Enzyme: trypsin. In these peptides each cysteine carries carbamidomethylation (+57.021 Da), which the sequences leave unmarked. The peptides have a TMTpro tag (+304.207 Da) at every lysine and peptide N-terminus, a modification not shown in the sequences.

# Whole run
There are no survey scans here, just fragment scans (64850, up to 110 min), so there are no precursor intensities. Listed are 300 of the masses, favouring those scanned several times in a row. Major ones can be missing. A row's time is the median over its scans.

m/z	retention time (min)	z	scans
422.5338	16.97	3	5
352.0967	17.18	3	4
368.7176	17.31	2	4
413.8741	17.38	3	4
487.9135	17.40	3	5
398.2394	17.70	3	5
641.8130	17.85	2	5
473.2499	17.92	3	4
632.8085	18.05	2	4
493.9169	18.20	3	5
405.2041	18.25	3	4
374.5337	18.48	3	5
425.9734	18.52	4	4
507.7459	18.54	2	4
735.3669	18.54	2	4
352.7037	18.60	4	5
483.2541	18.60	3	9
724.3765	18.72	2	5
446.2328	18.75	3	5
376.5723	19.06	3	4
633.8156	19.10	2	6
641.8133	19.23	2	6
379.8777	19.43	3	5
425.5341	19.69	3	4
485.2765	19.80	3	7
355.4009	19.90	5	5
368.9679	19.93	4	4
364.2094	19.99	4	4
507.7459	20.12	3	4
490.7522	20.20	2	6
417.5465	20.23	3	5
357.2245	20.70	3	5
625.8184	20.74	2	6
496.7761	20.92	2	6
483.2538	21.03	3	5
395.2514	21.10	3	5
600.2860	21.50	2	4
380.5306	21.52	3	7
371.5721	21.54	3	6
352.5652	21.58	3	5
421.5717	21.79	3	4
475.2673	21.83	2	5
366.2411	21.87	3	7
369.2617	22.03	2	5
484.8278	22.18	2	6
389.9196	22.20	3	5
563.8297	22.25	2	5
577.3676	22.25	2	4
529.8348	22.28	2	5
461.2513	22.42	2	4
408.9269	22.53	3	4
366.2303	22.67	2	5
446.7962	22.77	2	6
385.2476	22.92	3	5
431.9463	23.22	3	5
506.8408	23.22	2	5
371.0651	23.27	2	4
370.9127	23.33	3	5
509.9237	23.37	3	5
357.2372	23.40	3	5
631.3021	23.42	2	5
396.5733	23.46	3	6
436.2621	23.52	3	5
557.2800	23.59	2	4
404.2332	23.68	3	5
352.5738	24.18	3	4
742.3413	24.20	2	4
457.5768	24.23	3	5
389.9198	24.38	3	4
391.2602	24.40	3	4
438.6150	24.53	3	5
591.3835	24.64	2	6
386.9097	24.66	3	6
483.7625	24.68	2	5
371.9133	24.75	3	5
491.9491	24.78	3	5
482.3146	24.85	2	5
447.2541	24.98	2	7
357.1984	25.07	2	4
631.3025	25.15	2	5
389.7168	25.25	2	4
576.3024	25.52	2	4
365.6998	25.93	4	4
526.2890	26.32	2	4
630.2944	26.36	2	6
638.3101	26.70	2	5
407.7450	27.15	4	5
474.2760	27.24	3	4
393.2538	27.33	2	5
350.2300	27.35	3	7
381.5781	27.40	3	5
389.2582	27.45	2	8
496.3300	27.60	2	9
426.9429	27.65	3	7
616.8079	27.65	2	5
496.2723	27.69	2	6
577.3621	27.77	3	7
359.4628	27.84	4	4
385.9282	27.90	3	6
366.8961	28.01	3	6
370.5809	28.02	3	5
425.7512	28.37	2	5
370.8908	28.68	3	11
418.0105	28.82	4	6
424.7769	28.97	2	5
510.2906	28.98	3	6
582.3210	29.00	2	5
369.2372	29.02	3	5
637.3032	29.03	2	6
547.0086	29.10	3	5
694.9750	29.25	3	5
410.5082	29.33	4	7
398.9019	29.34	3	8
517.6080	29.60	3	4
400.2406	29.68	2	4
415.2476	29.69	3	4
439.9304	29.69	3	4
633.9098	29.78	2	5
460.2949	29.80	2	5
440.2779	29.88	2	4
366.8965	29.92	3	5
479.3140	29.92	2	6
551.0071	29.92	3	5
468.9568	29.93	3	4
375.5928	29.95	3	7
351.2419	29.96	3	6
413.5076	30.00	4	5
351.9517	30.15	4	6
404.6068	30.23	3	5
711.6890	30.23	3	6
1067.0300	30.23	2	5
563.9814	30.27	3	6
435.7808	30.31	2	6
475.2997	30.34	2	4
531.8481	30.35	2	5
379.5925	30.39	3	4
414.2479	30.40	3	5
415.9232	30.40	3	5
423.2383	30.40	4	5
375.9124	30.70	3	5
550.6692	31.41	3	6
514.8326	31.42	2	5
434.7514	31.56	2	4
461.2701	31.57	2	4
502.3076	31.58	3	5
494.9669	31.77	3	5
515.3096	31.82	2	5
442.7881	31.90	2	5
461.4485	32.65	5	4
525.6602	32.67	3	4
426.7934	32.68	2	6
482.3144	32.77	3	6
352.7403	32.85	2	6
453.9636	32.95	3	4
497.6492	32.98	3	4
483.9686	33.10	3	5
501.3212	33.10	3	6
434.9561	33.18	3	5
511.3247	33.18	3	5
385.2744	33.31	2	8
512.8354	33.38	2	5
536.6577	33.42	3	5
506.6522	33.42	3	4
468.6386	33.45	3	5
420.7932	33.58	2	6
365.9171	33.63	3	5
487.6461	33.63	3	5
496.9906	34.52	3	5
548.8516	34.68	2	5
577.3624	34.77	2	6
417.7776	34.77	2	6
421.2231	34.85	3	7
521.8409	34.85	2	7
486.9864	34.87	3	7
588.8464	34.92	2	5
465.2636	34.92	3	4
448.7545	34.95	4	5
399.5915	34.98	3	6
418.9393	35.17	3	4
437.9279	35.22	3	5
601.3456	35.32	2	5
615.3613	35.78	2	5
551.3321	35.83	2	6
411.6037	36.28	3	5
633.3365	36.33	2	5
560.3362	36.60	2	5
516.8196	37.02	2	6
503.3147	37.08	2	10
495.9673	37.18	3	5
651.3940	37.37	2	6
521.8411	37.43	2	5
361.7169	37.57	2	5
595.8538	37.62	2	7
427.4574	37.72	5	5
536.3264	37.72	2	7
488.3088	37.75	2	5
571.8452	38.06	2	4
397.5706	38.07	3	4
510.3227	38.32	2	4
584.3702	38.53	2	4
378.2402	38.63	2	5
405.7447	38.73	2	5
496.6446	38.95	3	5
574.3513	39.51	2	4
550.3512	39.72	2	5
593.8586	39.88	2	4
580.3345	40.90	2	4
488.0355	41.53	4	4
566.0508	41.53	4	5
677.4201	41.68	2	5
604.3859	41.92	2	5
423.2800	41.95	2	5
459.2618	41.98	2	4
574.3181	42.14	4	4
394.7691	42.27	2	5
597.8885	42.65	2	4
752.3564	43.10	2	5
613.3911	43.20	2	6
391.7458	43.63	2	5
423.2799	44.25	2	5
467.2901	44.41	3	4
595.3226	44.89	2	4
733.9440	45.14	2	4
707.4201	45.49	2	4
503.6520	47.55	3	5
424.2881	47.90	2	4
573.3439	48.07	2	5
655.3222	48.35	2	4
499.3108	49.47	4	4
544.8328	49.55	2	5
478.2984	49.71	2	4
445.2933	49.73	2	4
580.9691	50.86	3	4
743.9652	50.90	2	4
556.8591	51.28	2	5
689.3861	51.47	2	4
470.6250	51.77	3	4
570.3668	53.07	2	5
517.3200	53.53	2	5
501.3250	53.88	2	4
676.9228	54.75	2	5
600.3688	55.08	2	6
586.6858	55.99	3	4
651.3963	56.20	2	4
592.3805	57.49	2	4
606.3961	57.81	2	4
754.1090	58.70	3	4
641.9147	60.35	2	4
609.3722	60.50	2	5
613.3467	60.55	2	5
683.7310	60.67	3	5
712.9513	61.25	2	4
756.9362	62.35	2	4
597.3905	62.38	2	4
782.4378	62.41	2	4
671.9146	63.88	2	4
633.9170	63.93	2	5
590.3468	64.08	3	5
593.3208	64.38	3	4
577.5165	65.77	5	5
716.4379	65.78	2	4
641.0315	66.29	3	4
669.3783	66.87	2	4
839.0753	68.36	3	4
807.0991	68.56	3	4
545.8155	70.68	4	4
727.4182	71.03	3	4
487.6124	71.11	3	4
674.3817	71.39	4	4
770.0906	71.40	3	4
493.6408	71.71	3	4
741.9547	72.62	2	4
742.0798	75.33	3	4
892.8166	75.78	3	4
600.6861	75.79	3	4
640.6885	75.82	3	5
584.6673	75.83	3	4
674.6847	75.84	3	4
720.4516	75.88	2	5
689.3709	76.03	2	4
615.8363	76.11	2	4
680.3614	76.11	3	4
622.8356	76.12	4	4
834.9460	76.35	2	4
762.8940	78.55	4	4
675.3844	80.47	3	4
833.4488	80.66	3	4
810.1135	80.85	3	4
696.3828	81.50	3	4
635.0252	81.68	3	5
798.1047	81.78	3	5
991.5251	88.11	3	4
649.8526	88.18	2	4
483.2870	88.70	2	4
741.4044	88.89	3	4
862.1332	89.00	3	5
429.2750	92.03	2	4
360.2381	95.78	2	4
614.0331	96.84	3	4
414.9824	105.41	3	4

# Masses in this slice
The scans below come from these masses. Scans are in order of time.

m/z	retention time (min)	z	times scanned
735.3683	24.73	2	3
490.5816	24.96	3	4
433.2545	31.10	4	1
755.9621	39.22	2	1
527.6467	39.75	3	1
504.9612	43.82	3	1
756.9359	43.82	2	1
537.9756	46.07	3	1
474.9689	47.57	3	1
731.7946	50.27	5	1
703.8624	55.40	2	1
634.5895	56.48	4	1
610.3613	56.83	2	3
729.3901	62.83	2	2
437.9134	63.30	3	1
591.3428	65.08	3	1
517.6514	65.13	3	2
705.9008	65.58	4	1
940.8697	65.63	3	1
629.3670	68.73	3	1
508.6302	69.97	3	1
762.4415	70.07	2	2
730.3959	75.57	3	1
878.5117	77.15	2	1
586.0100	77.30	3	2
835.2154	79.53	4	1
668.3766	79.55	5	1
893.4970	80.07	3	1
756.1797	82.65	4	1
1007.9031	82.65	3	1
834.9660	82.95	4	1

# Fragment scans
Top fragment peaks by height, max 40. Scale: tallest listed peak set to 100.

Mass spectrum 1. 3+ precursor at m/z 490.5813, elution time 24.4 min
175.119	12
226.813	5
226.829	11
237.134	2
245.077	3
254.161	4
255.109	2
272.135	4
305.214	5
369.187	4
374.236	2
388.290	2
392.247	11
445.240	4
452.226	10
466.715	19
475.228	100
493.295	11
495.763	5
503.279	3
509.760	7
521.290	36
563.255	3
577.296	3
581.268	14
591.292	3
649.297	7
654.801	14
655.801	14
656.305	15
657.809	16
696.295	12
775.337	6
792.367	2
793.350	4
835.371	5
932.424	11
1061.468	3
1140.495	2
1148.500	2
Top candidate: SEPRDEYNR, probability 0.99
Peak annotations: {"175.119": "y1", "245.077": "int DE", "254.161": "int PR", "272.135": "y2-NH3", "305.214": "tag ion", "369.187": "int PRD", "392.247": "b1", "445.240": "b5²⁺", "452.226": "y3", "466.715": "y7-NH3²⁺", "475.228": "y7²⁺", "493.295": "a2", "503.279": "b2-H2O", "509.760": "b6²⁺", "521.290": "b2", "563.255": "y4-H2O", "581.268": "y4", "591.292": "b7²⁺", "696.295": "y5", "775.337": "int PRDEYN", "835.371": "y6-NH3", "932.424": "y7-NH3", "1061.468": "y8-NH3"}

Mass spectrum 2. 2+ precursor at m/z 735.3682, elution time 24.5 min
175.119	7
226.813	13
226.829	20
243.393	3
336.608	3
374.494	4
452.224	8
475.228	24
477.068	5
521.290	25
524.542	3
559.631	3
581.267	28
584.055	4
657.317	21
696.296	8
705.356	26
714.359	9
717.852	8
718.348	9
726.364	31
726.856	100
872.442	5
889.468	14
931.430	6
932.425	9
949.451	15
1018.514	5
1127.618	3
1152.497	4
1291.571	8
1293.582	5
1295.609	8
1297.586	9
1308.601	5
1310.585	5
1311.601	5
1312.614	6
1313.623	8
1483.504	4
The same neutral mass as scan 1, at another charge and at about the same time. Shared peaks include scan 1's b2, y1, y3, y4, y5 and y7²⁺.
Top candidate: SEPRDEYNR, probability 0.99
Peak annotations: {"175.119": "y1", "452.224": "y3", "475.228": "y7²⁺", "521.290": "b2", "581.267": "y4", "696.296": "y5", "726.364": "precursor-H2O²⁺", "726.856": "precursor-NH3²⁺", "872.442": "b5-NH3", "889.468": "b5", "931.430": "y7-H2O", "932.425": "y7-NH3", "949.451": "y7", "1018.514": "b6", "1295.609": "b8"}

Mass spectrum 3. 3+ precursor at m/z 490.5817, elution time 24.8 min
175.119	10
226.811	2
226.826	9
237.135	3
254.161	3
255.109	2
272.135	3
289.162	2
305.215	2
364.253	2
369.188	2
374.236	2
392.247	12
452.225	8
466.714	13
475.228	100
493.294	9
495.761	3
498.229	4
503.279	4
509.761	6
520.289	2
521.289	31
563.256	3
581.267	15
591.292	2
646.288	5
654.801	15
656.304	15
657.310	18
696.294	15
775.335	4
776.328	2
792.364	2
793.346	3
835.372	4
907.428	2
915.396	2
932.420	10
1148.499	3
Same precursor as scan 1 and at about the same time. Recurring here: scan 1's b2, b6²⁺, b7²⁺, y1, y3, y4, y5 and y7²⁺.
Top candidate: SEPRDEYNR, probability 0.99
Peak annotations: {"175.119": "y1", "254.161": "int PR", "272.135": "y2-NH3", "289.162": "y2", "305.215": "tag ion", "364.253": "a1", "369.188": "int PRD", "392.247": "b1", "452.225": "y3", "466.714": "y7-NH3²⁺", "475.228": "y7²⁺", "493.294": "a2", "498.229": "int EPRD", "503.279": "b2-H2O", "509.761": "b6²⁺", "521.289": "b2", "563.256": "y4-H2O", "581.267": "y4", "591.292": "b7²⁺", "696.294": "y5", "775.335": "int PRDEYN", "835.372": "y6-NH3", "932.420": "y7-NH3"}

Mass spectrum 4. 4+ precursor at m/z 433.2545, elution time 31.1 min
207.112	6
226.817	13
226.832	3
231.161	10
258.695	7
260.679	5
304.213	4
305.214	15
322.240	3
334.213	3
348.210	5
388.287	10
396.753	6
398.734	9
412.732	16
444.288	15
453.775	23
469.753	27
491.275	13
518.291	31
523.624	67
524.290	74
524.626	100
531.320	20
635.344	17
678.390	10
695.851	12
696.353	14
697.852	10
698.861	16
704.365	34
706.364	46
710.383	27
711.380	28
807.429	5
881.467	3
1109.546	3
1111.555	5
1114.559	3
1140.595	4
Top candidate: RSFENANKR, probability 0.99
Peak annotations: {"231.161": "b1²⁺", "304.213": "y2²⁺", "305.214": "tag ion", "348.210": "b3²⁺", "396.753": "y4²⁺", "412.732": "b4²⁺", "453.775": "y5²⁺", "469.753": "b5²⁺", "518.291": "y6²⁺", "531.320": "b2-NH3", "635.344": "y8²⁺", "678.390": "b3-NH3", "807.429": "b4-NH3"}

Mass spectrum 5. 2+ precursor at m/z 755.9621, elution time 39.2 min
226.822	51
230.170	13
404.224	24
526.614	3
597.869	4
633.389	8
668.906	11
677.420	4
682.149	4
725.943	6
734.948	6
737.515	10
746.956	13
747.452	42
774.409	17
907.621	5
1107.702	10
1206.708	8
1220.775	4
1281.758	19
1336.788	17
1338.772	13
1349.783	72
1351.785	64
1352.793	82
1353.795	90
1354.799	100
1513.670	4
Top candidate: KGLAESAAR, probability 0.99
Peak annotations: {"404.224": "y4", "597.869": "b6²⁺", "633.389": "b7²⁺", "668.906": "b8²⁺", "737.515": "b1", "746.956": "precursor-H2O²⁺", "747.452": "precursor-NH3²⁺", "774.409": "y8", "907.621": "b3", "1107.702": "b5"}

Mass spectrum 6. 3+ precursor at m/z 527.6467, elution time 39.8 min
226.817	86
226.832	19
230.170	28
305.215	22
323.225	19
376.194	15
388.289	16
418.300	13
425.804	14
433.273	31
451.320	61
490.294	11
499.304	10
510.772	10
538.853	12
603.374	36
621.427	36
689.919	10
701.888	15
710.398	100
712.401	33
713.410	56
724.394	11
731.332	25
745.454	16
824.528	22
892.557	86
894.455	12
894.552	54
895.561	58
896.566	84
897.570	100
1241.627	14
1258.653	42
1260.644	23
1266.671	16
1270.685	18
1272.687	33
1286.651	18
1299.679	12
Top candidate: LKPEENSR, probability 0.55
Peak annotations: {"305.215": "tag ion", "376.194": "y3", "418.300": "b1", "425.804": "b2²⁺", "538.853": "b4²⁺", "603.374": "b5²⁺", "731.332": "y6"}

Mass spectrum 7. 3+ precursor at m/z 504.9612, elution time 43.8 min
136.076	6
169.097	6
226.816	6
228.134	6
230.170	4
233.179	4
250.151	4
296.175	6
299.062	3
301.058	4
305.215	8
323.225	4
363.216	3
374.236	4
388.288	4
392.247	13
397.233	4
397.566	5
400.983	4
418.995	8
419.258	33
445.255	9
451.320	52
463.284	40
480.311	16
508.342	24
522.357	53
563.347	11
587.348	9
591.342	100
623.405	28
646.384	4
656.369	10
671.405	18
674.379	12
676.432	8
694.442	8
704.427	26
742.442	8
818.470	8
Top candidate: NPASPAYGK, probability 0.99
Peak annotations: {"136.076": "imm Y", "305.215": "tag ion", "363.216": "y4-NH3²⁺", "419.258": "b1", "451.320": "y1", "508.342": "y2", "587.348": "b3", "646.384": "a4", "656.369": "b4-H2O", "671.405": "y3", "674.379": "b4", "742.442": "y4"}

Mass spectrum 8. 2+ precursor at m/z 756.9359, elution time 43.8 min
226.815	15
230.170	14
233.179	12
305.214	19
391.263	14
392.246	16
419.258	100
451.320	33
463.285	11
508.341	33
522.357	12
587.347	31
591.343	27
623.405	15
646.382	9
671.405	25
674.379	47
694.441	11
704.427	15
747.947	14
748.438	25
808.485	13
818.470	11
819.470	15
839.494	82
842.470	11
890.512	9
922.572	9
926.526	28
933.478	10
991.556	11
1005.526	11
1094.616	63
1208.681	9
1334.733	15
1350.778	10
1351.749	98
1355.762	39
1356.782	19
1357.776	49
The same neutral mass as scan 7, in a different charge state and at about the same time. Recurring here: that scan's b1, b3, b4, y1, y2 and y3.
Top candidate: NPASPAYGK, probability 0.99
Peak annotations: {"305.214": "tag ion", "391.263": "a1", "419.258": "b1", "451.320": "y1", "508.341": "y2", "587.347": "b3", "646.382": "a4", "671.405": "y3", "674.379": "b4", "839.494": "y5", "842.470": "b6", "926.526": "y6", "1005.526": "b7", "1094.616": "y8"}
Another precursor seems to contribute: SAQLNATAK (2+, m/z 756.46): b2 463.285, y2 522.357, b3 591.343, y3 623.405, y4 694.441, b4 704.427, y5 808.485, b5 818.470

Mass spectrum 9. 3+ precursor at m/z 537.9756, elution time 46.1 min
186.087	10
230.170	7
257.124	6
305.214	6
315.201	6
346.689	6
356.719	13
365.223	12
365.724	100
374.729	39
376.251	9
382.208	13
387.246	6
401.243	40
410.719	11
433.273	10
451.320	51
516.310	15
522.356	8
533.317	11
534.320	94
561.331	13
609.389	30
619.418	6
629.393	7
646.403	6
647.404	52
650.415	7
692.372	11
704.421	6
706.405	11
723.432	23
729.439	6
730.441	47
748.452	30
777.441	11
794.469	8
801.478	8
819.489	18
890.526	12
Top candidate: GAAGMAGAAGAAK, probability 0.90
Peak annotations: {"305.214": "tag ion", "433.273": "b2", "451.320": "y1", "522.356": "y2", "561.331": "b4", "650.415": "y4", "692.372": "b5", "704.421": "y5-NH3"}
Another precursor seems to contribute: AGTITAANASK (3+, m/z 538.32): b3 534.320, y3 609.389, b4 647.404, y4 723.432, b5 748.452, y5 794.469, b6 819.489, b7 890.526

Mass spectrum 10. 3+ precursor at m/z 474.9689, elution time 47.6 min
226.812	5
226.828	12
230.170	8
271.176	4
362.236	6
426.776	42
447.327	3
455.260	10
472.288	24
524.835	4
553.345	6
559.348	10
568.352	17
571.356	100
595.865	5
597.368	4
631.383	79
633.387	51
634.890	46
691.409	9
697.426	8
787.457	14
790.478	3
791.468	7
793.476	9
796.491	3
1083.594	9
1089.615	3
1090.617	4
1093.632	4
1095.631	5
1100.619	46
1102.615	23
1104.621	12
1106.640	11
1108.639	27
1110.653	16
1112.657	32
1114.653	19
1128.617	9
Top candidate: KDVPSLR, probability 0.98
Peak annotations: {"271.176": "y2-NH3", "426.776": "b2²⁺", "455.260": "y4-NH3", "472.288": "y4", "524.835": "b4²⁺", "553.345": "y5-H2O", "559.348": "b5-H2O²⁺", "568.352": "b5²⁺", "571.356": "y5"}

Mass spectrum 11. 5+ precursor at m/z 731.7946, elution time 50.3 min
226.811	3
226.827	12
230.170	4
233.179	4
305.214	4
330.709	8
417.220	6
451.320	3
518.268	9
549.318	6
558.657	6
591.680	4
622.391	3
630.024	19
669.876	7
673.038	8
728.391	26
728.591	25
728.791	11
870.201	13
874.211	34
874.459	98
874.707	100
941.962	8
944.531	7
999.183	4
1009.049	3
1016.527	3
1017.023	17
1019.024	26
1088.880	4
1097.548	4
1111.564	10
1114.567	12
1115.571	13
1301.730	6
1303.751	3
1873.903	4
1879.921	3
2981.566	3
Top candidate: AQRPAKYSYVDENGETKTWTGQGR, probability 0.90
Peak annotations: {"305.214": "tag ion", "330.709": "b3²⁺", "417.220": "y4", "518.268": "y5", "558.657": "b9³⁺", "591.680": "b10³⁺", "622.391": "b6-NH3²⁺", "630.024": "b11³⁺", "669.876": "y9²⁺", "673.038": "b12³⁺", "728.391": "precursor-NH3⁵⁺", "728.591": "precursor-NH3⁵⁺ 13C", "728.791": "precursor-NH3⁵⁺ 13C2", "941.962": "y14²⁺", "944.531": "b11²⁺", "999.183": "y21³⁺", "1009.049": "b12²⁺"}

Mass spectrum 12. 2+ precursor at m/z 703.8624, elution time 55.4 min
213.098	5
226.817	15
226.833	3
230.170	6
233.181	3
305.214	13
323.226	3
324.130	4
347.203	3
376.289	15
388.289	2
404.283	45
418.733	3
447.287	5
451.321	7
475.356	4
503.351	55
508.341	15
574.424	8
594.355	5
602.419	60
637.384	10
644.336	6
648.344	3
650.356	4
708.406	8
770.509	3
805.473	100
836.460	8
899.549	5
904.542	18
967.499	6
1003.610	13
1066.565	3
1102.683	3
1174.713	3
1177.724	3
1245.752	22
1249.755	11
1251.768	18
Top candidate: AAFNQMVQGH, probability 0.90
Peak annotations: {"213.098": "y2", "305.214": "tag ion", "324.130": "y3-NH3", "447.287": "b2", "594.355": "b3", "708.406": "b4", "836.460": "b5", "967.499": "b6", "1066.565": "b7"}

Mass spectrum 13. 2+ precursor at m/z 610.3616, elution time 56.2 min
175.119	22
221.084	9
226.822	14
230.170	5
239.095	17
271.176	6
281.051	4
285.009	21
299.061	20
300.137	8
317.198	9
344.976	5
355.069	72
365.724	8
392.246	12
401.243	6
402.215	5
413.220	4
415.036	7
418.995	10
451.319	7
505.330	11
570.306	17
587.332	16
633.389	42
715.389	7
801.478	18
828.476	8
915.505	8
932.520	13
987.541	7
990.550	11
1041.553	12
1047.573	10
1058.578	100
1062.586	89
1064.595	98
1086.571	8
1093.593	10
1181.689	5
Top candidate: SIQPAMLR, probability 0.99
Peak annotations: {"175.119": "y1", "271.176": "y2-NH3", "300.137": "int PAM", "392.246": "b1", "402.215": "y3-NH3", "413.220": "int PAML", "505.330": "b2", "570.306": "y5-NH3", "587.332": "y5", "633.389": "b3", "715.389": "y6", "801.478": "b5", "828.476": "y7", "932.520": "b6"}

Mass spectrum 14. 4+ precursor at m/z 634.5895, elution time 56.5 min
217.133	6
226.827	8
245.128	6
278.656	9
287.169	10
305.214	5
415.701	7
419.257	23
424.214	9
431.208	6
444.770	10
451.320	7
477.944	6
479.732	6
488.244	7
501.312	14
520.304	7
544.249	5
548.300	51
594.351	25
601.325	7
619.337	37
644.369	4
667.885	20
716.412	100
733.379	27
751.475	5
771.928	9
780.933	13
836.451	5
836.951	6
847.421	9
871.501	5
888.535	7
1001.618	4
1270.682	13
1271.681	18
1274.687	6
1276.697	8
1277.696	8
Top candidate: NEANNQEPFWLHSGKR, probability 0.99
Peak annotations: {"217.133": "int PF-CO", "245.128": "int PF", "305.214": "tag ion", "419.257": "b1", "431.208": "int PFW", "444.770": "y5²⁺", "477.944": "y9³⁺", "501.312": "y6²⁺", "520.304": "a2", "548.300": "b2", "594.351": "y7²⁺", "601.325": "b3-H2O", "619.337": "b3", "667.885": "y8²⁺", "716.412": "y9²⁺", "733.379": "b4", "751.475": "y4", "771.928": "y10-H2O²⁺", "780.933": "y10²⁺", "836.451": "y11-NH3²⁺", "836.951": "y11-NH3²⁺ 13C", "847.421": "b5", "871.501": "y5-NH3", "888.535": "y5", "1001.618": "y6"}

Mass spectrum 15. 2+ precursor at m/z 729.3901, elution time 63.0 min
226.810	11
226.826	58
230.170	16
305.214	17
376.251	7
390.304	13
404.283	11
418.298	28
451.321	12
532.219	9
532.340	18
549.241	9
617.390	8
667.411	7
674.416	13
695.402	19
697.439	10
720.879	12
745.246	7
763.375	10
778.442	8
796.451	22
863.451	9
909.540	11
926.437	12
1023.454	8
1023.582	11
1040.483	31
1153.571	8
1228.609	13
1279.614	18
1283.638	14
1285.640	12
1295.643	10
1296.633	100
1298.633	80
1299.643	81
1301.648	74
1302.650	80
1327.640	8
Top candidate: LNYTINMER, probability 0.99
Peak annotations: {"305.214": "tag ion", "390.304": "a1", "418.298": "b1", "532.219": "y4-NH3", "532.340": "b2", "549.241": "y4", "667.411": "a3", "695.402": "b3", "720.879": "precursor-NH3²⁺", "763.375": "y6", "778.442": "b4-H2O", "796.451": "b4", "909.540": "b5", "926.437": "y7", "1023.454": "y8-NH3", "1023.582": "b6", "1040.483": "y8"}

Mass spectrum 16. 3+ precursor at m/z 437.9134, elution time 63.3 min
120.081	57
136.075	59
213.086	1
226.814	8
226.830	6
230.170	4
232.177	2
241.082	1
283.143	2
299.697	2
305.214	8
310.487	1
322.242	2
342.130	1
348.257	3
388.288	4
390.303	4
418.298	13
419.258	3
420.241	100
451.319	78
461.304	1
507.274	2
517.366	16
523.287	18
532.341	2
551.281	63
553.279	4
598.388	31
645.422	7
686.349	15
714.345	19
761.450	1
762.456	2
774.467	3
Top candidate: no peptide assigned

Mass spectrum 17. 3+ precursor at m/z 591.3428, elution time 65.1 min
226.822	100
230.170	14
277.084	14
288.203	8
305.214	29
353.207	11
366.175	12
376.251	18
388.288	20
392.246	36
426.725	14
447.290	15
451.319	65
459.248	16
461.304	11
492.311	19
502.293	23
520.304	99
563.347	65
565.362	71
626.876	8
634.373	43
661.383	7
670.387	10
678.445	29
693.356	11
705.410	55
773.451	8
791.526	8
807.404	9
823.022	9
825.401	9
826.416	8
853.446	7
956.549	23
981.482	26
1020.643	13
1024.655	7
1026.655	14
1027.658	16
Top candidate: SIEAM(ox)ELINK, probability 0.99
Peak annotations: {"305.214": "tag ion", "392.246": "b1", "451.319": "y1", "565.362": "y2", "634.373": "b3", "678.445": "y3", "705.410": "b4", "791.526": "y4", "981.482": "b6"}

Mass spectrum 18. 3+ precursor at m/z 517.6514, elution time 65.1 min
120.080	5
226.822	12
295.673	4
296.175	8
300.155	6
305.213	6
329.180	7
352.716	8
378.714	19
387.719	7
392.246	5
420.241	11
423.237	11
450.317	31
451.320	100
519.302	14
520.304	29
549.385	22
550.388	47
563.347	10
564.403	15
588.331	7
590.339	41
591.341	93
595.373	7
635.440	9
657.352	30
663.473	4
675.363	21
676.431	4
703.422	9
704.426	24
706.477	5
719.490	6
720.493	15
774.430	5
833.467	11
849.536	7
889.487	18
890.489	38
Top candidate: DPASVAAAIK, probability 0.99
Peak annotations: {"305.213": "tag ion", "329.180": "int ASVA", "392.246": "a1", "420.241": "b1", "451.320": "y1", "564.403": "y2", "588.331": "b3", "635.440": "y3", "657.352": "b4-H2O", "675.363": "b4", "706.477": "y4", "774.430": "b5"}
Another precursor seems to contribute: SQAIEGLVK (3+, m/z 518.32): b2 520.304, y2 550.388, b3 591.341, y3 663.473, b4 704.426, y4 720.493, b5 833.467, y5 849.536, b6 890.489

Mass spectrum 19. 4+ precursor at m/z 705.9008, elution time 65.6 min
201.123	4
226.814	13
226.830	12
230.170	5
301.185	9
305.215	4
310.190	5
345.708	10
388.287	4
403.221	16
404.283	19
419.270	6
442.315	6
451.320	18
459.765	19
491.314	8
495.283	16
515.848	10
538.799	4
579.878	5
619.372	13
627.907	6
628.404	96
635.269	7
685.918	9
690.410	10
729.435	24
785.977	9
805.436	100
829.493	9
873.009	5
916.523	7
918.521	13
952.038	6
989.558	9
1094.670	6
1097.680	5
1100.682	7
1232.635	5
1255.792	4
Top candidate: VSQADIASSSLSDPQFKK, probability 0.99
Peak annotations: {"201.123": "int SL", "305.215": "tag ion", "404.283": "b1", "419.270": "y5³⁺", "442.315": "y2²⁺", "451.320": "y1", "491.314": "b2", "515.848": "y3²⁺", "579.878": "y4²⁺", "619.372": "b3", "628.404": "y5²⁺", "685.918": "y6²⁺", "690.410": "b4", "729.435": "y7²⁺", "785.977": "y8²⁺", "805.436": "b5", "829.493": "y9²⁺", "873.009": "y10²⁺", "916.523": "y11²⁺", "918.521": "b6", "952.038": "y12²⁺", "989.558": "b7", "1232.635": "b10-H2O", "1255.792": "y5"}

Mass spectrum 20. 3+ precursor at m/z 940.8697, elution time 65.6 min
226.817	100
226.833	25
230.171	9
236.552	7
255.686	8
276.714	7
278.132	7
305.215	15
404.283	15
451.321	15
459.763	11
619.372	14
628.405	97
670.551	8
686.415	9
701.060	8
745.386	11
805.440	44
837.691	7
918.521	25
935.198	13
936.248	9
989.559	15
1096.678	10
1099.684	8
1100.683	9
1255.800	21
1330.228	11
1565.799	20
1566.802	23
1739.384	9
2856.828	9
Same neutral mass as scan 19, in a different charge state and at about the same time. The peaks in common include that scan's b1, b3, b5, b6, b7, y1, y5 and y5²⁺.
Top candidate: VSQADIASSSLSDPQFKK, probability 0.90
Peak annotations: {"305.215": "tag ion", "404.283": "b1", "451.321": "y1", "619.372": "b3", "628.405": "y5²⁺", "805.440": "b5", "918.521": "b6", "935.198": "precursor-NH3³⁺", "989.559": "b7", "1255.800": "y5", "1565.799": "b13", "1566.802": "b13 13C"}

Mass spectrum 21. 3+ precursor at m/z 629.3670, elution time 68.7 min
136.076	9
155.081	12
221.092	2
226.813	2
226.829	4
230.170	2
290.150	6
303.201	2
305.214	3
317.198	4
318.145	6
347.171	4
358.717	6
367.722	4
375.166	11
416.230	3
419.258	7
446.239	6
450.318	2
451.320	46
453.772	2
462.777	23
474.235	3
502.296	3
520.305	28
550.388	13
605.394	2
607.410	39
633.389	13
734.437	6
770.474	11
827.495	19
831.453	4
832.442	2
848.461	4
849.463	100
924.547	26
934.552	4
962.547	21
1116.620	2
Top candidate: NTLTDIPGYGVK, probability 0.99
Peak annotations: {"136.076": "imm Y", "155.081": "int PG", "221.092": "int GY", "305.214": "tag ion", "318.145": "int PGY", "375.166": "int PGYG", "419.258": "b1", "451.320": "y1", "462.777": "y6²⁺", "474.235": "int PGYGV", "502.296": "b2-H2O", "520.305": "b2", "550.388": "y2", "605.394": "a3", "607.410": "y3", "633.389": "b3", "734.437": "b4", "770.474": "y4", "827.495": "y5", "831.453": "b5-H2O", "832.442": "b5-NH3", "849.463": "b5", "924.547": "y6", "934.552": "a6", "962.547": "b6", "1116.620": "b8"}

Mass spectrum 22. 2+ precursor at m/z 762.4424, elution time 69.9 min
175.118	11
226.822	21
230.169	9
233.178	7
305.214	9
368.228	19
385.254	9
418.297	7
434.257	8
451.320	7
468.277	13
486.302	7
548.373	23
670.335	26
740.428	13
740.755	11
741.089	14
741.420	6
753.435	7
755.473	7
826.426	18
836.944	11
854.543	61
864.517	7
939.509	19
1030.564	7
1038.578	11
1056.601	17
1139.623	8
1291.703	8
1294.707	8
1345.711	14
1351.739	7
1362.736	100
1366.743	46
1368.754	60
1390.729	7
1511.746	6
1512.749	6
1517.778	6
Top candidate: YSDVGLVTPLR, probability 0.99
Peak annotations: {"175.118": "y1", "305.214": "tag ion", "368.228": "y3-NH3", "385.254": "y3", "468.277": "b1", "486.302": "y4", "670.335": "b3", "753.435": "precursor-H2O²⁺", "755.473": "y7", "826.426": "b5", "854.543": "y8", "939.509": "b6", "1038.578": "b7", "1056.601": "y10", "1139.623": "b8"}

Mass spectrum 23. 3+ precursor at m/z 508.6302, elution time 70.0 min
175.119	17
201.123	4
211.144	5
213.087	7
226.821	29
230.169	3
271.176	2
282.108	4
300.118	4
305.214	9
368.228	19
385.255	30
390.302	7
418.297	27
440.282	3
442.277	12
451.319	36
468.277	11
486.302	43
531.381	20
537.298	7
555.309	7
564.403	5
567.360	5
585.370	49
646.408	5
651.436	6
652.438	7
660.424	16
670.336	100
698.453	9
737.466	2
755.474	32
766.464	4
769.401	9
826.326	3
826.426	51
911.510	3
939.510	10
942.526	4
Same neutral mass as scan 22, at another charge and at about the same time. Recurring here: scan 22's b1, b3, b5, b6, y1, y3, y4 and y7.
Top candidate: YSDVGLVTPLR, probability 0.99
Peak annotations: {"175.119": "y1", "201.123": "int VT", "211.144": "int PL", "271.176": "y2-NH3", "305.214": "tag ion", "368.228": "y3-NH3", "385.255": "y3", "440.282": "a1", "468.277": "b1", "486.302": "y4", "537.298": "b2-H2O", "555.309": "b2", "567.360": "y5-H2O", "585.370": "y5", "670.336": "b3", "698.453": "y6", "737.466": "y7-H2O", "755.474": "y7", "769.401": "b4", "826.426": "b5", "911.510": "a6", "939.510": "b6"}

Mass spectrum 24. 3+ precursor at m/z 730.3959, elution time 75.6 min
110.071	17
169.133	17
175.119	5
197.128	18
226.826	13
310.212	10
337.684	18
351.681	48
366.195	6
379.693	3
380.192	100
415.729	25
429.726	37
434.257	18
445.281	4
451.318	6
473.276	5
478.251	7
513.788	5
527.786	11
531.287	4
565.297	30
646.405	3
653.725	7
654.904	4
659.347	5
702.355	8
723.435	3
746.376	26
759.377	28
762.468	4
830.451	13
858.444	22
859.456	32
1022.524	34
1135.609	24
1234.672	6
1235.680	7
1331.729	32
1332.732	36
Top candidate: EMHGVPVIYLSQLNER, probability 0.99
Peak annotations: {"110.071": "imm H", "169.133": "int VP-CO", "175.119": "y1", "197.128": "int VP", "310.212": "int PVI", "351.681": "b3²⁺", "380.192": "b4²⁺", "429.726": "b5²⁺", "434.257": "b1", "473.276": "int PVIY", "478.251": "b6²⁺", "527.786": "b7²⁺", "531.287": "y4", "565.297": "b2", "659.347": "y5", "702.355": "b3", "746.376": "y6", "759.377": "b4", "830.451": "a5", "858.444": "b5", "859.456": "y7", "1022.524": "y8", "1135.609": "y9", "1234.672": "y10", "1235.680": "y10 13C", "1331.729": "y11", "1332.732": "y11 13C"}

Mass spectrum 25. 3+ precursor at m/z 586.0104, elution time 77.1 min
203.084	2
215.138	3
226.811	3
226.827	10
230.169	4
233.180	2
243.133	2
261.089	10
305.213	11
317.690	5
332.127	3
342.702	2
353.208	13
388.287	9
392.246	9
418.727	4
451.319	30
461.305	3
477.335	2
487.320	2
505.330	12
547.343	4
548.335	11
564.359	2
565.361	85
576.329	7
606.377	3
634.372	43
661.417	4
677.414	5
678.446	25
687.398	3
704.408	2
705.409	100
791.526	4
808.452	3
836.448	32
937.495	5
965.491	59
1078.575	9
Against scan 17, this peptide measures about 16.00 Da lighter. Recurring here: scan 17's b1, b3, b4, y1, y2, y3 and y4. Moved by the same mass: that scan's b6 to 965.491.
Top candidate: SIEAMELINK, probability 0.99
Peak annotations: {"203.084": "int AM", "215.138": "int IE-CO", "243.133": "int IE", "261.089": "int ME", "305.213": "tag ion", "332.127": "int EAM", "392.246": "b1", "451.319": "y1", "477.335": "a2", "487.320": "b2-H2O", "505.330": "b2", "548.335": "y2-NH3", "565.361": "y2", "606.377": "a3", "634.372": "b3", "661.417": "y3-NH3", "677.414": "a4", "678.446": "y3", "687.398": "b4-H2O", "705.409": "b4", "791.526": "y4", "808.452": "a5", "836.448": "b5", "937.495": "a6", "965.491": "b6", "1078.575": "b7"}

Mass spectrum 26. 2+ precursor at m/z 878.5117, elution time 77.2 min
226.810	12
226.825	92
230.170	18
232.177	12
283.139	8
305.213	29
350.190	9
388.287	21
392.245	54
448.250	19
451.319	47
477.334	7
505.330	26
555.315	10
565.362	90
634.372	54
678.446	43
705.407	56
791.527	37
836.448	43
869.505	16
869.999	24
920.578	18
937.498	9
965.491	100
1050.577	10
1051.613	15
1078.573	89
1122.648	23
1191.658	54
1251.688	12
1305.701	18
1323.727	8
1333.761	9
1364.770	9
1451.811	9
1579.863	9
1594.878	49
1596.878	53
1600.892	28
The same neutral mass as scan 25, in a different charge state and at about the same time. The peaks in common include scan 25's b4, b5, b6, b7, y1, y2, y3 and y4.
Top candidate: SIEAMELINK, probability 0.99
Peak annotations: {"305.213": "tag ion", "392.245": "b1", "451.319": "y1", "477.334": "a2", "505.330": "b2", "565.362": "y2", "634.372": "b3", "678.446": "y3", "705.407": "b4", "791.527": "y4", "836.448": "b5", "869.505": "precursor-H2O²⁺", "869.999": "precursor-NH3²⁺", "920.578": "y5", "937.498": "a6", "965.491": "b6", "1050.577": "a7", "1051.613": "y6", "1078.573": "b7", "1122.648": "y7", "1191.658": "b8", "1251.688": "y8", "1305.701": "b9", "1364.770": "y9"}

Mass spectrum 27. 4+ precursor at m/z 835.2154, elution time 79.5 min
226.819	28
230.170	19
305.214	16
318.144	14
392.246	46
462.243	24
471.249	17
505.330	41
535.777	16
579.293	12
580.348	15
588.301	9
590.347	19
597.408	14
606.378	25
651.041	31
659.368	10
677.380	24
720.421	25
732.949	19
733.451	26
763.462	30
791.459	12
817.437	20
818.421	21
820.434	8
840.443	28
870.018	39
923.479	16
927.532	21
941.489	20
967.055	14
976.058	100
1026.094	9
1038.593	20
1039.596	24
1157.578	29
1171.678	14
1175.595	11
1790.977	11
Top candidate: DGISYTFSIVPN(deam)ALGKDDEVRK, probability 0.90
Peak annotations: {"305.214": "tag ion", "392.246": "a1", "580.348": "y10³⁺", "590.347": "b3", "651.041": "y12³⁺", "659.368": "b4-H2O", "677.380": "b4", "840.443": "b5", "870.018": "y10²⁺", "923.479": "b6-H2O", "927.532": "y11²⁺", "941.489": "b6", "967.055": "y12-H2O²⁺", "976.058": "y12²⁺", "1157.578": "b8-H2O", "1175.595": "b8"}

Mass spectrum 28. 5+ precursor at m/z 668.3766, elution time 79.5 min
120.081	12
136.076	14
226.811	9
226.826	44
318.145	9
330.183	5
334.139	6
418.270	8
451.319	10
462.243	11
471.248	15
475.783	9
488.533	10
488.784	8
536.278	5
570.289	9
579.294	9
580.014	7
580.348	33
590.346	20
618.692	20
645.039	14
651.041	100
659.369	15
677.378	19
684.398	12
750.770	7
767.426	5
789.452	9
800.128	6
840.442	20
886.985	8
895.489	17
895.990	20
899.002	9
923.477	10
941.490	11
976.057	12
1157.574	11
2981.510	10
Same neutral mass as scan 27, in a different charge state and at about the same time. Shared peaks include that scan's b3, b4, b5, b6, y10³⁺, y12²⁺ and y12³⁺.
Top candidate: DGISYTFSIVPN(deam)ALGKDDEVRK, probability 0.80; alternatively DGISYTFSIVPNALGKDDEVRK as its M+1 isotope, probability 0.10
Either deamidation, or the instrument picked a heavier isotope.
Peak annotations for the first candidate: {"120.081": "imm F", "136.076": "imm Y", "418.270": "y4²⁺", "451.319": "y1", "475.783": "y5²⁺", "580.348": "y10³⁺", "590.346": "b3", "618.692": "y11³⁺", "651.041": "y12³⁺", "659.369": "b4-H2O", "677.378": "b4", "750.770": "y15³⁺", "840.442": "b5", "923.477": "b6-H2O", "941.490": "b6", "976.057": "y12²⁺", "1157.574": "b8-H2O"}

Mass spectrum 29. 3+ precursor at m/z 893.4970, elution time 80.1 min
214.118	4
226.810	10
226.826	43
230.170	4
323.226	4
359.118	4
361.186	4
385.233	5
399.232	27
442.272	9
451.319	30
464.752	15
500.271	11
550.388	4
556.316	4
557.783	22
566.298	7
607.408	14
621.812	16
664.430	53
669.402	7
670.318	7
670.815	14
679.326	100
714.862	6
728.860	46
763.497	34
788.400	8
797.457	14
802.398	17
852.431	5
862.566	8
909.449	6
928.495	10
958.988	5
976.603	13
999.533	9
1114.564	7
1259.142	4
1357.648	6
Top candidate: HGGLQMADQDVFVNVVGGVK, probability 0.90
Peak annotations: {"214.118": "int VN", "359.118": "int DQD", "361.186": "int FVN", "399.232": "b5²⁺", "442.272": "b1", "451.319": "y1", "464.752": "b6²⁺", "500.271": "b7²⁺", "550.388": "y2", "556.316": "b3", "557.783": "b8²⁺", "607.408": "y3", "621.812": "b9²⁺", "664.430": "y4", "669.402": "b4", "670.318": "b10-H2O²⁺", "670.815": "b10-NH3²⁺", "679.326": "b10²⁺", "728.860": "b11²⁺", "763.497": "y5", "797.457": "b5", "802.398": "b12²⁺", "862.566": "y6", "928.495": "b6", "976.603": "y7", "999.533": "b7", "1114.564": "b8", "1357.648": "b10"}

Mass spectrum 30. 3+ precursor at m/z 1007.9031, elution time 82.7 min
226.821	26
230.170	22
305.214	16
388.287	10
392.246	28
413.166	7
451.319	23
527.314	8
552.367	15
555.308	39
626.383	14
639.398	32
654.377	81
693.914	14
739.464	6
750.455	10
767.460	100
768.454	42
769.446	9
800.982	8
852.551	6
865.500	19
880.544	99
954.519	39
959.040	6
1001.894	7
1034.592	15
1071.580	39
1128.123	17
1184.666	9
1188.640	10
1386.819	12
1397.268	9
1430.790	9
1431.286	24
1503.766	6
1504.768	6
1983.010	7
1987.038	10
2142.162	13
Top candidate: SYVILPEADETLKWESTK, probability 0.99
Peak annotations: {"305.214": "tag ion", "392.246": "b1", "413.166": "int PEAD", "451.319": "y1", "527.314": "a2", "552.367": "y2", "555.308": "b2", "626.383": "a3", "639.398": "y3", "654.377": "b3", "693.914": "y6²⁺", "739.464": "a4", "750.455": "y7²⁺", "767.460": "b4", "800.982": "y8²⁺", "852.551": "a5", "865.500": "y9²⁺", "880.544": "b5", "954.519": "y5", "1001.894": "precursor-H2O³⁺", "1034.592": "b13²⁺", "1071.580": "y13²⁺", "1128.123": "y14²⁺", "1184.666": "y15²⁺", "1386.819": "y6", "2142.162": "y13"}

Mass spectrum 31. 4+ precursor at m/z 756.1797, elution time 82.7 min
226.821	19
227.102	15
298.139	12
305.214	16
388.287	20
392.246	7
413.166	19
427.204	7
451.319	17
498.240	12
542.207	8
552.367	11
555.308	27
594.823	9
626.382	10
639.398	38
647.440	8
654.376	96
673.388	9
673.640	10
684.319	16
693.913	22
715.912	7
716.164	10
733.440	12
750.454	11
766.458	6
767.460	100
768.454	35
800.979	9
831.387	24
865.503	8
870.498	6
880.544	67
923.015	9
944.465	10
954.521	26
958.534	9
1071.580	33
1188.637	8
The same neutral mass as scan 30, in a different charge state and at about the same time. Recurring here: scan 30's y2, y3, y5, y6²⁺, y7²⁺, y8²⁺, y9²⁺ and y13²⁺.
Top candidate: SYVILPEADETLKWESTK, probability 0.99
Peak annotations: {"227.102": "int PE", "298.139": "int PEA", "305.214": "tag ion", "392.246": "b1", "413.166": "int PEAD", "451.319": "y1", "542.207": "int PEADE", "552.367": "y2", "555.308": "b2", "626.382": "a3", "639.398": "y3", "647.440": "int TLK", "654.376": "b3", "693.913": "y6²⁺", "750.454": "y7²⁺", "767.460": "b4", "800.979": "y8²⁺", "865.503": "y9²⁺", "880.544": "b5", "923.015": "y10²⁺", "954.521": "y5", "958.534": "y11²⁺", "1071.580": "y13²⁺"}

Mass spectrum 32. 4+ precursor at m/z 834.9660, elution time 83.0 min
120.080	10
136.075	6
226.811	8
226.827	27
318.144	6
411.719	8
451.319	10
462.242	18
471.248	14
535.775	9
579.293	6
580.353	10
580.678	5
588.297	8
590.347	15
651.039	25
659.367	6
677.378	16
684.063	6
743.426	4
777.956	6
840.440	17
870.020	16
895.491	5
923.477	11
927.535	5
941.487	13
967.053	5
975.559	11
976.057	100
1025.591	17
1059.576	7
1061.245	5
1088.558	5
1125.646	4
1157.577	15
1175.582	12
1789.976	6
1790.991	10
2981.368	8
Compared with scan 27, this peptide measures about 1.00 Da lighter. Shared peaks include scan 27's b3, b4, b5, b6, b8, y10²⁺ and y10³⁺. Moved by the same mass, divided by the ion's charge: that scan's y12²⁺ to 975.559.
Top candidate: DGISYTFSIVPNALGKDDEVRK, probability 0.90
Peak annotations: {"120.080": "imm F", "136.075": "imm Y", "451.319": "y1", "580.353": "y10³⁺", "590.347": "b3", "659.367": "b4-H2O", "677.378": "b4", "777.956": "y8²⁺", "840.440": "b5", "870.020": "y10²⁺", "923.477": "b6-H2O", "941.487": "b6", "967.053": "y12-NH3²⁺", "975.559": "y12²⁺", "1088.558": "b7", "1157.577": "b8-H2O", "1175.582": "b8"}

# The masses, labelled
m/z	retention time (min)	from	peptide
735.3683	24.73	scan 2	SEPRDEYNR
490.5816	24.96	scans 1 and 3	SEPRDEYNR
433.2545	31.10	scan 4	RSFENANKR
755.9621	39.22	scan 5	KGLAESAAR
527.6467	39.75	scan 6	LKPEENSR (uncertain)
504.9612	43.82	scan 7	NPASPAYGK
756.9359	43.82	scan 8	NPASPAYGK
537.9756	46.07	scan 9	GAAGMAGAAGAAK
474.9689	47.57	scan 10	KDVPSLR
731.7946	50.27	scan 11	AQRPAKYSYVDENGETKTWTGQGR
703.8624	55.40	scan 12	AAFNQMVQGH
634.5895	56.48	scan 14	NEANNQEPFWLHSGKR
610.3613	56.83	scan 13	SIQPAMLR
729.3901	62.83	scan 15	LNYTINMER
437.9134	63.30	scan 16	unknown
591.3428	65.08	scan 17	SIEAM(ox)ELINK
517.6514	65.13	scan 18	DPASVAAAIK
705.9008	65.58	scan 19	VSQADIASSSLSDPQFKK
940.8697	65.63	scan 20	VSQADIASSSLSDPQFKK
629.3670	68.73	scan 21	NTLTDIPGYGVK
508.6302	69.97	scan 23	YSDVGLVTPLR
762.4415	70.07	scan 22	YSDVGLVTPLR
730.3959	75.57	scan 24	EMHGVPVIYLSQLNER
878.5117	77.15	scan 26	SIEAMELINK
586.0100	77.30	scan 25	SIEAMELINK
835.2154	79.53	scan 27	DGISYTFSIVPN(deam)ALGKDDEVRK
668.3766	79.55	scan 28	DGISYTFSIVPN(deam)ALGKDDEVRK (uncertain)
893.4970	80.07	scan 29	HGGLQMADQDVFVNVVGGVK
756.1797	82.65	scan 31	SYVILPEADETLKWESTK
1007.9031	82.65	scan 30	SYVILPEADETLKWESTK
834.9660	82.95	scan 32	DGISYTFSIVPNALGKDDEVRK